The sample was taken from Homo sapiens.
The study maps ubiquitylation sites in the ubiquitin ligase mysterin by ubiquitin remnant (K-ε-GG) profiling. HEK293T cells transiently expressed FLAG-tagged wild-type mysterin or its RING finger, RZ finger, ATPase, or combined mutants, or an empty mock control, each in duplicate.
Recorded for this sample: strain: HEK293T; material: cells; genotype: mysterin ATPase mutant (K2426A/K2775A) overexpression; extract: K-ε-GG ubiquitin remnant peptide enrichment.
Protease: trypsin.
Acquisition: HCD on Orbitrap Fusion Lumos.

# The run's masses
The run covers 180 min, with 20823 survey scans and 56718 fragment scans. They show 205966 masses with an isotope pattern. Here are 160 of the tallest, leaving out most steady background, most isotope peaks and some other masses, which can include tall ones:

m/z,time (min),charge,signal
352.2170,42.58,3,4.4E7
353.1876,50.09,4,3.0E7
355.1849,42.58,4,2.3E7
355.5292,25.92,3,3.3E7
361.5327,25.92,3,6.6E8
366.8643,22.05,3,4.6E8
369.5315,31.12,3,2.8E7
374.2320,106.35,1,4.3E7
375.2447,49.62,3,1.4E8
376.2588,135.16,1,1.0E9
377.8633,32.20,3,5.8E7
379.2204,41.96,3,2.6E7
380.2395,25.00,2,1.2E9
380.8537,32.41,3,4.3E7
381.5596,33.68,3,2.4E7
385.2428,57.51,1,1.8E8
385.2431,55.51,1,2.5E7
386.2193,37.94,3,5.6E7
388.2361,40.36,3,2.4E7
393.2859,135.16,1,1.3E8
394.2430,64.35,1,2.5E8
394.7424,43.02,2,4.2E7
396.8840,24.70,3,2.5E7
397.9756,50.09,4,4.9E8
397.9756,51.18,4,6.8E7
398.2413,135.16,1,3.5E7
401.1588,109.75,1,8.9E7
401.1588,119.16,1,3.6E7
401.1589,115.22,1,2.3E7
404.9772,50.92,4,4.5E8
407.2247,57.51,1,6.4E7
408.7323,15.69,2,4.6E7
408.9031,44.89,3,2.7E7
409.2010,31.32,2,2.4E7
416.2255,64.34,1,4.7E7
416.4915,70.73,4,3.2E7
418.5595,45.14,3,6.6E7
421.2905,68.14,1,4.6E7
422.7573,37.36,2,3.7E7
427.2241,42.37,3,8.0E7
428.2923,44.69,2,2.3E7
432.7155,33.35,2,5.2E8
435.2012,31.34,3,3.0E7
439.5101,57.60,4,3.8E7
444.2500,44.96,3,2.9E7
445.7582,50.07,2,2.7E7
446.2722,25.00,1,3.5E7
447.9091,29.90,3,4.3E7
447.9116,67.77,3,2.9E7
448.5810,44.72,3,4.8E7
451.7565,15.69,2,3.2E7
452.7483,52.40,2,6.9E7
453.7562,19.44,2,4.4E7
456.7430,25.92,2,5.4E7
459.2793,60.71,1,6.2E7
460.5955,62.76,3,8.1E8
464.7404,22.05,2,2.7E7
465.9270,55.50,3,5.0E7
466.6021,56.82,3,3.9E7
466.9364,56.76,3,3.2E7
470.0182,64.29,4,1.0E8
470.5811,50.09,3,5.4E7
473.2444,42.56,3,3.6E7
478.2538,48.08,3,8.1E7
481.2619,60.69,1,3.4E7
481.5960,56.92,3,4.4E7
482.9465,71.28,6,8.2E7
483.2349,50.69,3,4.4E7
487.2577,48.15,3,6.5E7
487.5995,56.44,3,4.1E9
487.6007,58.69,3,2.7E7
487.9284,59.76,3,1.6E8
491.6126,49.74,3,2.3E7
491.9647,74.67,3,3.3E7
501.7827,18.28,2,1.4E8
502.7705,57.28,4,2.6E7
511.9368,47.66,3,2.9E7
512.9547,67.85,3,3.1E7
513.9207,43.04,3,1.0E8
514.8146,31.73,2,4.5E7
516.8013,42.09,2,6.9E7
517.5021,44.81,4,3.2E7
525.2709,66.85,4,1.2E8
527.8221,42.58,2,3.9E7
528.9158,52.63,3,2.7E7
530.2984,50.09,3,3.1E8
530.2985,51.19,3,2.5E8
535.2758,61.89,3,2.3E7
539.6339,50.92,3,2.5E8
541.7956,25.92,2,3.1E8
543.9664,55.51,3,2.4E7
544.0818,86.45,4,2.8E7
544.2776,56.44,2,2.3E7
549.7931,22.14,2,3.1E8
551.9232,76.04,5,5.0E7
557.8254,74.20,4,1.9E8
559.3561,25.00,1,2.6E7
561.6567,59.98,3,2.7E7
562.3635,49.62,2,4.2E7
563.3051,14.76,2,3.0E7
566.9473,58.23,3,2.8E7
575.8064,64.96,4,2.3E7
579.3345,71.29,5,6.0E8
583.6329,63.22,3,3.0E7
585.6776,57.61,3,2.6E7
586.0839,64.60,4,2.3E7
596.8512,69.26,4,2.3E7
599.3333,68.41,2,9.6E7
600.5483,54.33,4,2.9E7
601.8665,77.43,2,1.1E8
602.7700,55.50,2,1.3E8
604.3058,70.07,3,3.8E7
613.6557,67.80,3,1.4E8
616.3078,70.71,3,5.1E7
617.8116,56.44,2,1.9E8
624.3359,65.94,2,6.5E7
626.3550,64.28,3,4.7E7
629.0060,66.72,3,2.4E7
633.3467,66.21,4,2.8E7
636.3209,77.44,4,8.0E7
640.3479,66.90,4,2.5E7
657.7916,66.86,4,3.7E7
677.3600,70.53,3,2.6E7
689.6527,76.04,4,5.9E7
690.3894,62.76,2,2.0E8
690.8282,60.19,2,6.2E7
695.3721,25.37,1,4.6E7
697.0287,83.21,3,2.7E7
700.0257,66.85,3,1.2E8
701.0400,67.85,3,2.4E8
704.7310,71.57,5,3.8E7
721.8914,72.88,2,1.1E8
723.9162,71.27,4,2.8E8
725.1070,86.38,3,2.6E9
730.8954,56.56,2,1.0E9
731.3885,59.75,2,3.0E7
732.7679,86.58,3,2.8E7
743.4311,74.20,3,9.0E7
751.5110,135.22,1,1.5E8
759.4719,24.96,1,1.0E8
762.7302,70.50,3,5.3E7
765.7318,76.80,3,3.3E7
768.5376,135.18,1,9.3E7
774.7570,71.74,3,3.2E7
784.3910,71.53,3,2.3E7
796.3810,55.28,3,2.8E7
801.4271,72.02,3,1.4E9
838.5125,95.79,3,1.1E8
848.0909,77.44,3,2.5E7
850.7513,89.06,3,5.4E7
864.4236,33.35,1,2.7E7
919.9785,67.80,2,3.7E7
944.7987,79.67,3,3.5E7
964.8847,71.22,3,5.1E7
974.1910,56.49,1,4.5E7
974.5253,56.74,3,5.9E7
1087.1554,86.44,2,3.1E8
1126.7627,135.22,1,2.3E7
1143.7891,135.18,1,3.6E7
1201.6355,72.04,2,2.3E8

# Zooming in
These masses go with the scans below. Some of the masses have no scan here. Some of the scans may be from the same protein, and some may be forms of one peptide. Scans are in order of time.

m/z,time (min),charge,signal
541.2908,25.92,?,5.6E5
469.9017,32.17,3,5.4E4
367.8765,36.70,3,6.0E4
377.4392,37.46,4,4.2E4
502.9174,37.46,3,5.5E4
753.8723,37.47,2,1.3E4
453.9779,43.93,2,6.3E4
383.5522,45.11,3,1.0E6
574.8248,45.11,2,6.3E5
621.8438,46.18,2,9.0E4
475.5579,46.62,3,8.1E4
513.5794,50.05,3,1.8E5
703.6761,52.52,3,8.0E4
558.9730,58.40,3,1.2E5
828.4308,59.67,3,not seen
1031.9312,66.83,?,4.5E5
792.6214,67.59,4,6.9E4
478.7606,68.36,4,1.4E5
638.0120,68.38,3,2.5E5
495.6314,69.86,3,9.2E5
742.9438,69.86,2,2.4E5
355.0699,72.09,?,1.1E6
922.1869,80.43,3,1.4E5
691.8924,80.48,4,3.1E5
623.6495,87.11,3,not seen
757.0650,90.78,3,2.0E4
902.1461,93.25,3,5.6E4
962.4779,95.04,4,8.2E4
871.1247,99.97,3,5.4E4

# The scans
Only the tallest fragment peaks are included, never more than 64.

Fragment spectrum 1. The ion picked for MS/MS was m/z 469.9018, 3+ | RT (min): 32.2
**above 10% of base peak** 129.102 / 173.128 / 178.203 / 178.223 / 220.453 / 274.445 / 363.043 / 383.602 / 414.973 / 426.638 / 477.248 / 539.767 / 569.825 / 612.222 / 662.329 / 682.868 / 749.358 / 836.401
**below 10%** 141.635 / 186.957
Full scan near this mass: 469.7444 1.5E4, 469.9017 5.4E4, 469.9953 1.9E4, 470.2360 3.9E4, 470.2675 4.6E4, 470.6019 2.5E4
Assigned peaks: 477.248 y4, 662.329 y6 +GQ, 749.358 y7 +S, 836.401 y8 +S, 539.767 y9^2+ +K(+114.04), 129.102 y1-H2O, 173.128 a2
Proposed peptide: LSEK(+114.04)SSGQMAQK
Match confidence: probable
Protein: Kinesin-like protein KIF20B (KIF20B, Q96Q89)

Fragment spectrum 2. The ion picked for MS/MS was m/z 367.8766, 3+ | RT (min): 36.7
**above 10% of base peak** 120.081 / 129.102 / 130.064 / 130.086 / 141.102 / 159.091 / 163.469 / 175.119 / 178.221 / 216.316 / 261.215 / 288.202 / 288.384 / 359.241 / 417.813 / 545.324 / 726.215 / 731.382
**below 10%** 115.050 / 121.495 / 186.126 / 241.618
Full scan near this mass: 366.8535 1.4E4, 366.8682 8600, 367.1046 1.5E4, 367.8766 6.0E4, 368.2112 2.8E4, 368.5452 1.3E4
Assigned peaks: 175.119 y1 +R, 288.202 y2 +L, 359.241 y3 +A, 545.324 y4 +W, 731.382 y6 +AD, 186.126 b2^2+ +KK(+114.04), 159.091 imm(W)
Proposed peptide: KK(+114.04)ADWALR
Match confidence: probable
Runners-up: K(+114.04)KADWALR - unlikely
Localization is not certain.
Protein: Ribonucleoside-diphosphate reductase subunit M2 (RRM2, P31350) (or a close relative)

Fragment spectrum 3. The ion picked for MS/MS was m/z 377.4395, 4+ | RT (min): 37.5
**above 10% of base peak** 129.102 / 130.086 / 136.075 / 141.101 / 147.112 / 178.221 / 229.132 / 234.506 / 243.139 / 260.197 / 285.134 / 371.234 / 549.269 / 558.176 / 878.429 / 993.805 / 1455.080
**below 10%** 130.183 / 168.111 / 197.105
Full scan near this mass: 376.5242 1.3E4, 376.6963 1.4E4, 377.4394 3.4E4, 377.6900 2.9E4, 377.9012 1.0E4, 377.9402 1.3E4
Assigned peaks: 147.112 y1 +K, 260.197 y2 +I, 549.269 y4 +C(+57.02)E, 878.429 y6 +SK(+114.04), 285.134 b2 +FH, 129.102 y1-H2O, 130.086 y1-NH3, 371.234 y3-H2O
Proposed peptide: FHTVSGSK(+114.04)C(+57.02)EIK
Match confidence: probable
Protein: Heterogeneous nuclear ribonucleoprotein A/B (HNRNPAB, Q99729)

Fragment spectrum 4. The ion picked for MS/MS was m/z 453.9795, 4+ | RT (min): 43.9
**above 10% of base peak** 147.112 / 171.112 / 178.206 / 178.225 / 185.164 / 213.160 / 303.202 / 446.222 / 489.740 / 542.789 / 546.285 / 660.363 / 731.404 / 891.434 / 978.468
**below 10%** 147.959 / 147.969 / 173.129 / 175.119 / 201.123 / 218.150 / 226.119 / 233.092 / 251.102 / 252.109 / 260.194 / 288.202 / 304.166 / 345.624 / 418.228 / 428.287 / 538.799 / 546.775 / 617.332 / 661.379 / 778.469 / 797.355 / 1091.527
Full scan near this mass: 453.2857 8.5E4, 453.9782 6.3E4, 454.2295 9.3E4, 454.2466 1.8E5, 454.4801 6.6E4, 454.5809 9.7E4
Assigned peaks: no ion series assigned
Proposed peptide: unidentified

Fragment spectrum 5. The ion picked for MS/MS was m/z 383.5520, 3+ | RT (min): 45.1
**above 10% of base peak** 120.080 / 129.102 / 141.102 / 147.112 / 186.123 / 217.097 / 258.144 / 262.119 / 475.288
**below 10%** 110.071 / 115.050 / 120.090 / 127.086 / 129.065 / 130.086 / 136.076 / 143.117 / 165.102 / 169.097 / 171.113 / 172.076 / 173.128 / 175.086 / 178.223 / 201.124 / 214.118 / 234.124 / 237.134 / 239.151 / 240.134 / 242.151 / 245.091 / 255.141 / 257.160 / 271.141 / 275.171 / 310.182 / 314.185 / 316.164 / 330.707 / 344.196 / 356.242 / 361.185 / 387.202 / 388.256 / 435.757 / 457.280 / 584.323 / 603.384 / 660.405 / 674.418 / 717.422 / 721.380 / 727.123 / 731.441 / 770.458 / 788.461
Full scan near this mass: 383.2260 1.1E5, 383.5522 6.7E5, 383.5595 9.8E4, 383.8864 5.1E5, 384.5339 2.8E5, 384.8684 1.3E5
Assigned peaks: 147.112 y1 +K, 275.171 y2 +Q, 388.256 y3 +L, 475.288 y4 +S, 717.422 y5 +K(+114.04), 788.461 y6 +A, 262.119 b2 +FN, 361.185 b3 +V, 129.102 y1-H2O, 130.086 y1-NH3, 257.160 y2-H2O, 258.144 y2-NH3, 457.280 y4-H2O, 770.458 y6-H2O, 435.757 y7-NH3^2+, 245.091 b2-NH3, 234.124 a2, 143.117 int VA-CO, 171.113 int VA, 173.128 int SL-CO, 186.123 int NV-CO, 201.124 int SL, 214.118 int NV, 242.151 int LQ, 120.080 imm(F)
Proposed peptide: FNVAK(+114.04)SLQK
Match confidence: confident
Protein: Serine/threonine-protein phosphatase 2A 65 kDa regulatory subunit A alpha isoform (PPP2R1A, P30153) (or a close relative)

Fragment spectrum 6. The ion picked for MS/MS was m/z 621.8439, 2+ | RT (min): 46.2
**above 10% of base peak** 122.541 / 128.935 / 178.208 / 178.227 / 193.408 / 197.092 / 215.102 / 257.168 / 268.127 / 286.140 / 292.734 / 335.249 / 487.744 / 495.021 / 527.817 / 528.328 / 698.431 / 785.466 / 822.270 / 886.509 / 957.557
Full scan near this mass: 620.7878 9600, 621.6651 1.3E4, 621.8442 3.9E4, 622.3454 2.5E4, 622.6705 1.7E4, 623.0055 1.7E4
Assigned peaks: 698.431 y5, 785.466 y6 +S, 886.509 y7 +T, 957.557 y8 +A, 215.102 b2 +(+42.01)-AT, 286.140 b3 +A, 197.092 b2-H2O, 268.127 b3-H2O
Proposed peptide: (+42.01)-ATAATSPALK(+114.04)R
Match confidence: confident
Protein: Conserved oligomeric Golgi complex subunit 1 (COG1, Q8WTW3)

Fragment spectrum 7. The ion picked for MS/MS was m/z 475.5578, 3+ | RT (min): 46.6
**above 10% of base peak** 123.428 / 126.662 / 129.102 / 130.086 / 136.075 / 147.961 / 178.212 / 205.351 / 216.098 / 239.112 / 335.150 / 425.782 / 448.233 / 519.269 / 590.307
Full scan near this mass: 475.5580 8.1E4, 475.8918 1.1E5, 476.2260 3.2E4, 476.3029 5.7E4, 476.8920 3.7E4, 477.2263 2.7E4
Assigned peaks: 335.150 y2 +C(+57.02)R, 448.233 y3 +L, 519.269 y4 +A, 590.307 y5 +A, 216.098 a2, 136.075 imm(Y)
Proposed peptide: NEADYK(+114.04)AALC(+57.02)R
Match confidence: probable
Protein: RNA-binding protein 12 (RBM12, Q9NTZ6)

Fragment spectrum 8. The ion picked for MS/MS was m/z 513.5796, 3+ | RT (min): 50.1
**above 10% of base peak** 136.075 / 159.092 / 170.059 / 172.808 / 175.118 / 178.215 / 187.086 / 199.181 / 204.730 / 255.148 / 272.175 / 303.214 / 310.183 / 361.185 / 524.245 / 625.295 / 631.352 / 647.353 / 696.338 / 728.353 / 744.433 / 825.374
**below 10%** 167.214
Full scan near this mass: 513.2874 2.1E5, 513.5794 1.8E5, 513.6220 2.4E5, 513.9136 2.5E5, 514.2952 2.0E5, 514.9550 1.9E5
Assigned peaks: 175.118 y1 +R, 361.185 y3 +GE, 524.245 y4 +Y, 625.295 y5 +T, 696.338 y6 +A, 825.374 y7 +E, 272.175 a2, 136.075 imm(Y), 159.092 imm(W)
Proposed peptide: WIGDK(+114.04)EATYGER
Match confidence: confident
Protein: Ribonucleoside-diphosphate reductase subunit M2 (RRM2, P31350)

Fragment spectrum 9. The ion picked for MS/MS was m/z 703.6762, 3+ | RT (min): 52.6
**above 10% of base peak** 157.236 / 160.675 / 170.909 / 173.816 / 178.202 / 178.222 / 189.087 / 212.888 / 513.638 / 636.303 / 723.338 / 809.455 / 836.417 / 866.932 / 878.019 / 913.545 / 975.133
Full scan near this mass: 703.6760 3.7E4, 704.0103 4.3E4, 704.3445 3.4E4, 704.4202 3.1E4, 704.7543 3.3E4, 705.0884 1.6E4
Assigned peaks: 636.303 y5, 723.338 y6 +S, 836.417 y7 +L, 866.932 y14^2+, 189.087 b2 +TS
Proposed peptide: TSSTPK(+114.04)TNNDILSSC(+57.02)EIK
Match confidence: probable
Protein: Syntaxin-binding protein 4 (STXBP4, Q6ZWJ1)

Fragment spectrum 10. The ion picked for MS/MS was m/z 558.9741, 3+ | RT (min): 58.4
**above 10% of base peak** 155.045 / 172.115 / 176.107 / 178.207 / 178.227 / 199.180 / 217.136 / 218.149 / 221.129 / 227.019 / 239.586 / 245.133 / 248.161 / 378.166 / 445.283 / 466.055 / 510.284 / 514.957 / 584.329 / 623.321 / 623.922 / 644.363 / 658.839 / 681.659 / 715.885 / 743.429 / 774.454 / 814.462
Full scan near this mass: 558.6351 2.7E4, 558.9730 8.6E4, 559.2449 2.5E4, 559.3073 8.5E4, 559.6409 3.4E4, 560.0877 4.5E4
Assigned peaks: 248.161 y2 +TK, 644.363 y6, 743.429 y7 +V, 814.462 y8 +A, 378.166 b3 +FTE, 221.129 a2
Proposed peptide: FTELQK(+114.04)AVGPEITK
Match confidence: probable
Protein: Serine/threonine-protein phosphatase 2A 65 kDa regulatory subunit A alpha isoform (PPP2R1A, P30153)

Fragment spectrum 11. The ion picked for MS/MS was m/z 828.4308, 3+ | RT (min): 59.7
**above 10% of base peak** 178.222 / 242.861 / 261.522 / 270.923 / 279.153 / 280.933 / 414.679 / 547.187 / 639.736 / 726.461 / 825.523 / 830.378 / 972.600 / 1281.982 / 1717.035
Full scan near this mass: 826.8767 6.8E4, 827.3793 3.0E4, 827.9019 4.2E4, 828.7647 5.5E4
Assigned peaks: 726.461 y5, 825.523 y6 +V, 972.600 y7 +F
Proposed peptide: AISHEHSPSDLEAHFVPLVK(+114.04)R
Match confidence: possible
Protein: Serine/threonine-protein phosphatase 2A 65 kDa regulatory subunit A alpha isoform (PPP2R1A, P30153), if the peptide is right

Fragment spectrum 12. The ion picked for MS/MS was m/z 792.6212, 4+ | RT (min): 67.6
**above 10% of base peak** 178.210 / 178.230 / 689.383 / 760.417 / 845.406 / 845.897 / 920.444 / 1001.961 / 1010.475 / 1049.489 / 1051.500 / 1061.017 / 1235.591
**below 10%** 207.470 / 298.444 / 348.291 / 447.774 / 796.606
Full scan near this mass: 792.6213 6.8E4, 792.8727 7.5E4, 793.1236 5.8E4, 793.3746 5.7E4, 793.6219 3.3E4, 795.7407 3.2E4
Assigned peaks: 689.383 y6, 760.417 y7 +A, 920.444 y8 +C(+57.02), 1049.489 y9 +E, 1235.591 y11 +SV, 845.406 b14^2+
Proposed peptide: KAVIK(+114.04)NADMSEEMQQDSVEC(+57.02)ATQALEK
Match confidence: likely
Runners-up: K(+114.04)AVIKNADMSEEMQQDSVEC(+57.02)ATQALEK - unlikely
Localization is not certain.
Protein: Dynein light chain 1, cytoplasmic (DYNLL1, P63167)

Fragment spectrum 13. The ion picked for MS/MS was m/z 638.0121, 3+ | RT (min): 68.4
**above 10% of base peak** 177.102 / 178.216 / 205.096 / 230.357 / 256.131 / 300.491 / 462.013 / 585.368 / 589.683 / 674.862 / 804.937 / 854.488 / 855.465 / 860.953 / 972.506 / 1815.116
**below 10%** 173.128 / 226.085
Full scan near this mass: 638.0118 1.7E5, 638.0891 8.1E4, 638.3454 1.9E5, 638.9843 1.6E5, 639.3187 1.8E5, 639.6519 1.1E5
Assigned peaks: 585.368 y4, 972.506 y7 +EEE, 674.862 y10^2+ +TFK, 804.937 y12^2+ +FI, 205.096 b2 +GF, 177.102 a2
Proposed peptide: GFVFITFKEEEPVK(+114.04)K
Match confidence: probable
Protein: Heterogeneous nuclear ribonucleoprotein A/B (HNRNPAB, Q99729)

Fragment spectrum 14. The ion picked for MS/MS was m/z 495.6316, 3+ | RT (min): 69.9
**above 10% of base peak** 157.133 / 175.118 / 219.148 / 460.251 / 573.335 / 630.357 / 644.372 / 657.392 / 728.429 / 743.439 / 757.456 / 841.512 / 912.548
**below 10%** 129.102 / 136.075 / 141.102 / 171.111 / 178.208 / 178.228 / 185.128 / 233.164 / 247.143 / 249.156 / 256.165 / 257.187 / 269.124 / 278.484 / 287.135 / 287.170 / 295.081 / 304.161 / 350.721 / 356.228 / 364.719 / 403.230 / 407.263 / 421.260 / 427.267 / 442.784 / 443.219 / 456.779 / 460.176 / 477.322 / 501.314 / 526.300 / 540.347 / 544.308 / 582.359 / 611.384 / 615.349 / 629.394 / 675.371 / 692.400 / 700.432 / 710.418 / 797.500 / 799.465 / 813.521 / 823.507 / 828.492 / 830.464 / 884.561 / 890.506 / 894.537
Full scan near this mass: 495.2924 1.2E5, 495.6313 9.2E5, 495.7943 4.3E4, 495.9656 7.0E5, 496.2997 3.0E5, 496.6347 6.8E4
Assigned peaks: 175.118 y1 +R, 304.161 y2 +E, 403.230 y3 +V, 460.251 y4 +G, 573.335 y5 +L, 287.170 y5^2+, 644.372 y6 +A, 757.456 y7 +L, 828.492 y8 +A, 356.228 b2 +K(+114.04)L, 544.308 b4 +ST, 657.392 b5 +I, 728.429 b6 +A, 364.719 b6^2+, 841.512 b7 +L, 421.260 b7^2+, 912.548 b8 +A, 456.779 b8^2+, 287.135 y2-NH3, 443.219 y4-NH3, 526.300 b4-H2O, 710.418 b6-H2O, 823.507 b7-H2O, 894.537 b8-H2O, 582.359 b11-H2O^2+, 629.394 a5, 700.432 a6, 813.521 a7, 157.133 int IA-CO, 171.111 int LG, 185.128 int IA, 256.165 int ALA
Proposed peptide: K(+114.04)LSTIALALGVER
Match confidence: confident
Protein: Serine/threonine-protein phosphatase 2A 65 kDa regulatory subunit A alpha isoform (PPP2R1A, P30153) (or a close relative)
Another precursor seems to contribute: VFLENVIR, charge 2, m/z 495.29; its peaks: 247.143 b2, 501.314 y4, 630.357 y5, 743.439 y6, 890.506 y7

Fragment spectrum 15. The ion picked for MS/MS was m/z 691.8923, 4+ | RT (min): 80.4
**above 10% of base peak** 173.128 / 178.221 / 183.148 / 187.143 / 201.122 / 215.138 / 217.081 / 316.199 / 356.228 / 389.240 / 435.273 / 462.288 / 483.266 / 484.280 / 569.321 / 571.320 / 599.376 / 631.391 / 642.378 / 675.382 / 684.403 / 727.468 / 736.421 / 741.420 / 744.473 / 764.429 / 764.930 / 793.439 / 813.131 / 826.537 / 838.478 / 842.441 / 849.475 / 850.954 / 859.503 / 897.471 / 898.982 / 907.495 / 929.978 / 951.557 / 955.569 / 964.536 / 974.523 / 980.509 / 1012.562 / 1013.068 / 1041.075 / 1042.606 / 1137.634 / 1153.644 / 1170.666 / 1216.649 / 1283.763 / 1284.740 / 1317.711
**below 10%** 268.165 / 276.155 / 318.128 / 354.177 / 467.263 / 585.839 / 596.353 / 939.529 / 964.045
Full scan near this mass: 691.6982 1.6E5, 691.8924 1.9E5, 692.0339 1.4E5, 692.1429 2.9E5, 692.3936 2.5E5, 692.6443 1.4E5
Assigned peaks: 276.155 y2 +EK, 389.240 y3 +L, 599.376 y5 +PI, 727.468 y6 +K, 826.537 y7 +V, 955.569 y8 +E, 1042.606 y9 +S, 1170.666 y10 +Q, 585.839 y10^2+, 1283.763 y11 +L, 642.378 y11^2+, 736.421 y13^2+ +ST, 793.439 y14^2+ +N, 850.954 y15^2+ +D, 907.495 y16^2+ +L, 964.045 y17^2+ +I, 1012.562 y18^2+ +P, 675.382 y18^3+, 1041.075 y19^2+ +G, 201.122 b2 +SL, 571.320 b4 +QK(+114.04), 684.403 b5 +I, 741.420 b6 +G, 838.478 b7 +P, 951.557 b8 +I, 1153.644 y10-NH3, 842.441 y15-NH3^2+, 898.982 y16-NH3^2+, 173.128 a2, 187.143 int TL-CO, 215.138 int TL, 217.081 int SE, 268.165 int IGP, 356.228 int K(+114.04)I, 1013.068 y18^2+ iso1
Proposed peptide: SLQK(+114.04)IGPILDNSTLQSEVKPILEK
Match confidence: confident
Protein: Serine/threonine-protein phosphatase 2A 65 kDa regulatory subunit A alpha isoform (PPP2R1A, P30153)

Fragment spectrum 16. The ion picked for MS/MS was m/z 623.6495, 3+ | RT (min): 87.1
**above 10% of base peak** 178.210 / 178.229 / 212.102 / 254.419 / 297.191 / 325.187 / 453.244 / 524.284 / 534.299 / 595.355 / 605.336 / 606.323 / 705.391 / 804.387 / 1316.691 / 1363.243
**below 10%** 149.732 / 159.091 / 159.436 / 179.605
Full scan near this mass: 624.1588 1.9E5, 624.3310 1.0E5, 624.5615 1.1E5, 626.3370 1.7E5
Assigned peaks: no ion series assigned
Proposed peptide: not identified

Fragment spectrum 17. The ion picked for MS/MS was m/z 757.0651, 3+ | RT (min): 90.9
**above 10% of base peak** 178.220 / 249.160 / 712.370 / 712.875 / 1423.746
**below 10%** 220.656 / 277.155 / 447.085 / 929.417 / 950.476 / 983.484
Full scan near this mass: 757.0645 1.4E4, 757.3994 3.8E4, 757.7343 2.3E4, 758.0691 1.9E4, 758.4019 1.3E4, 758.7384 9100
Assigned peaks: 983.484 y8, 1423.746 y11 +PTK(+114.04), 712.370 y11^2+, 277.155 b2 +YL, 249.160 a2, 712.875 y11^2+ iso1
Proposed peptide: YLNWIGVPTK(+114.04)VFNVGEYR
Match confidence: possible
Protein: 6-phosphofructo-2-kinase/fructose-2,6-bisphosphatase 3 (PFKFB3, Q16875), if the peptide is right

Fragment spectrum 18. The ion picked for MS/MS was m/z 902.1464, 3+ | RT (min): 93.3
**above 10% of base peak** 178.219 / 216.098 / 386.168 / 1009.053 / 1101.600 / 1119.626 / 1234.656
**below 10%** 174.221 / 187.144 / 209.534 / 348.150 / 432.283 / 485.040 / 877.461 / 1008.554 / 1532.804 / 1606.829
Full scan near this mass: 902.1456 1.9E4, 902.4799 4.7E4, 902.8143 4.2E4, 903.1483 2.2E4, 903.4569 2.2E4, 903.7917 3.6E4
Assigned peaks: 432.283 y4, 1119.626 y10, 1234.656 y11 +D, 1008.554 y17^2+, 1101.600 y19^2+ +VS, 216.098 b2 +NT, 877.461 b16^2+, 386.168 b4-H2O, 1009.053 y17^2+ iso1
Proposed peptide: NTSTVVSPSLLEK(+114.04)DPAFQMITIAK
Match confidence: probable
Protein: Syntaxin-binding protein 4 (STXBP4, Q6ZWJ1)

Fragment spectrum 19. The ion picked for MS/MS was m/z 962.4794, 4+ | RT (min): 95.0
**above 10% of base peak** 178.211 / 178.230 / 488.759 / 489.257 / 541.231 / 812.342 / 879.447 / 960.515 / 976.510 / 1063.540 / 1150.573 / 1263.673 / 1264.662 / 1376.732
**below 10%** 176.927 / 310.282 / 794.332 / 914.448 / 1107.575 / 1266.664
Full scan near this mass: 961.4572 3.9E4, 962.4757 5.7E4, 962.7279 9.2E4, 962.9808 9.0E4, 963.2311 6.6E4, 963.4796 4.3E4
Assigned peaks: 976.510 y8, 488.759 y8^2+, 1063.540 y9 +S, 1150.573 y10 +S, 1376.732 y12 +LL, 812.342 b9, 794.332 b9-H2O, 489.257 y8^2+ iso1
Proposed peptide: EAAPDAGAEPITADSDPAYSSK(+114.04)VLLLSSPGLEELYR
Match confidence: possible
Protein: Cell cycle and apoptosis regulator protein 2 (CCAR2, Q8N163), if the peptide is right

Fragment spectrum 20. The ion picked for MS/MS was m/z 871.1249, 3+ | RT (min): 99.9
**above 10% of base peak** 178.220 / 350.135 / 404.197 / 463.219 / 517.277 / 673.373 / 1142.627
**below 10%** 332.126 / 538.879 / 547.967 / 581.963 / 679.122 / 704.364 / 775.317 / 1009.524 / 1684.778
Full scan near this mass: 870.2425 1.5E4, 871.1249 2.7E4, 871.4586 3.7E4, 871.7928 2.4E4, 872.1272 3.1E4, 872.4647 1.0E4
Assigned peaks: 404.197 y3 +PC(+57.02)K, 517.277 y4 +L, 673.373 y6 +GV, 1142.627 y9 +LNK(+114.04), 350.135 b3 +FSD, 463.219 b4 +L, 704.364 b6 +IQ, 1009.524 y16-H2O^2+, 332.126 b3-H2O
Proposed peptide: FSDLIQLVDFYQLNK(+114.04)GVLPC(+57.02)K
Match confidence: probable
Protein: Growth factor receptor-bound protein 10 (GRB10, Q13322)

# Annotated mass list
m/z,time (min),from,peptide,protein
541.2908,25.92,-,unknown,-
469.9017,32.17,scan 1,LSEK(+114.04)SSGQMAQK,KIF20B
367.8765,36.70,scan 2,KK(+114.04)ADWALR (site uncertain),RRM2 (or a close relative)
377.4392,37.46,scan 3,FHTVSGSK(+114.04)C(+57.02)EIK,HNRNPAB
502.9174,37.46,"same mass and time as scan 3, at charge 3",FHTVSGSK(+114.04)C(+57.02)EIK,HNRNPAB
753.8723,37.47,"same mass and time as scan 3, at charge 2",FHTVSGSK(+114.04)C(+57.02)EIK,HNRNPAB
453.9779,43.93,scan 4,unknown,-
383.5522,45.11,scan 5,FNVAK(+114.04)SLQK,PPP2R1A (or a close relative)
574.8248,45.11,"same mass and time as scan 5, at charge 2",FNVAK(+114.04)SLQK,PPP2R1A (or a close relative)
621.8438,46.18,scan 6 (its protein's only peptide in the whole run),(+42.01)-ATAATSPALK(+114.04)R,COG1 (rests on one peptide)
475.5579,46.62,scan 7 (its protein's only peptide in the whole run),NEADYK(+114.04)AALC(+57.02)R,RBM12 (rests on one peptide)
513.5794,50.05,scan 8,WIGDK(+114.04)EATYGER,RRM2
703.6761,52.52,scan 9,TSSTPK(+114.04)TNNDILSSC(+57.02)EIK,STXBP4
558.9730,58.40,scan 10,FTELQK(+114.04)AVGPEITK,PPP2R1A
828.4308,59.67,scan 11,AISHEHSPSDLEAHFVPLVK(+114.04)R (uncertain),"PPP2R1A, if the peptide is right"
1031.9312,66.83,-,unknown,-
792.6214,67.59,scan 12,KAVIK(+114.04)NADMSEEMQQDSVEC(+57.02)ATQALEK (site uncertain),DYNLL1
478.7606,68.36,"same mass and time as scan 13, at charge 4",GFVFITFKEEEPVK(+114.04)K,HNRNPAB
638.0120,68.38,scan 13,GFVFITFKEEEPVK(+114.04)K,HNRNPAB
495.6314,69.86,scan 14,K(+114.04)LSTIALALGVER,PPP2R1A (or a close relative)
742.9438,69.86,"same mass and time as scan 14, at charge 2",K(+114.04)LSTIALALGVER,PPP2R1A (or a close relative)
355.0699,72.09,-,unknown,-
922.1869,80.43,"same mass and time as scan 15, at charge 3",SLQK(+114.04)IGPILDNSTLQSEVKPILEK,PPP2R1A
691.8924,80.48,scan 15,SLQK(+114.04)IGPILDNSTLQSEVKPILEK,PPP2R1A
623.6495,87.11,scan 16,unknown,-
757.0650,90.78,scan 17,YLNWIGVPTK(+114.04)VFNVGEYR (uncertain),"PFKFB3, if the peptide is right"
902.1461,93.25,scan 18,NTSTVVSPSLLEK(+114.04)DPAFQMITIAK,STXBP4
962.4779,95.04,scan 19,EAAPDAGAEPITADSDPAYSSK(+114.04)VLLLSSPGLEELYR (uncertain),"CCAR2, if the peptide is right"
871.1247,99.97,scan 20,FSDLIQLVDFYQLNK(+114.04)GVLPC(+57.02)K,GRB10

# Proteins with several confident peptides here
- Scans 2 and 8: 2 peptides of Ribonucleoside-diphosphate reductase subunit M2 (RRM2, P31350). These scans cover residues 205-224 of its 389 residues. 1 of the peptides could also come from a close relative.
- Scans 3 and 13: 2 peptides of Heterogeneous nuclear ribonucleoprotein A/B (HNRNPAB, Q99729). These scans cover residues 196-210 and 216-227 of its 332 residues.
- Scans 5, 10, 14 and 15: 4 peptides of Serine/threonine-protein phosphatase 2A 65 kDa regulatory subunit A alpha isoform (PPP2R1A, P30153). These scans cover residues 34-46, 267-280 and 538-566 of its 589 residues. 2 of the peptides could also come from a close relative. Scan 11 may belong here too.
- Scans 9 and 18: 2 peptides of Syntaxin-binding protein 4 (STXBP4, Q6ZWJ1). These scans cover residues 4-27 and 151-168 of its 553 residues.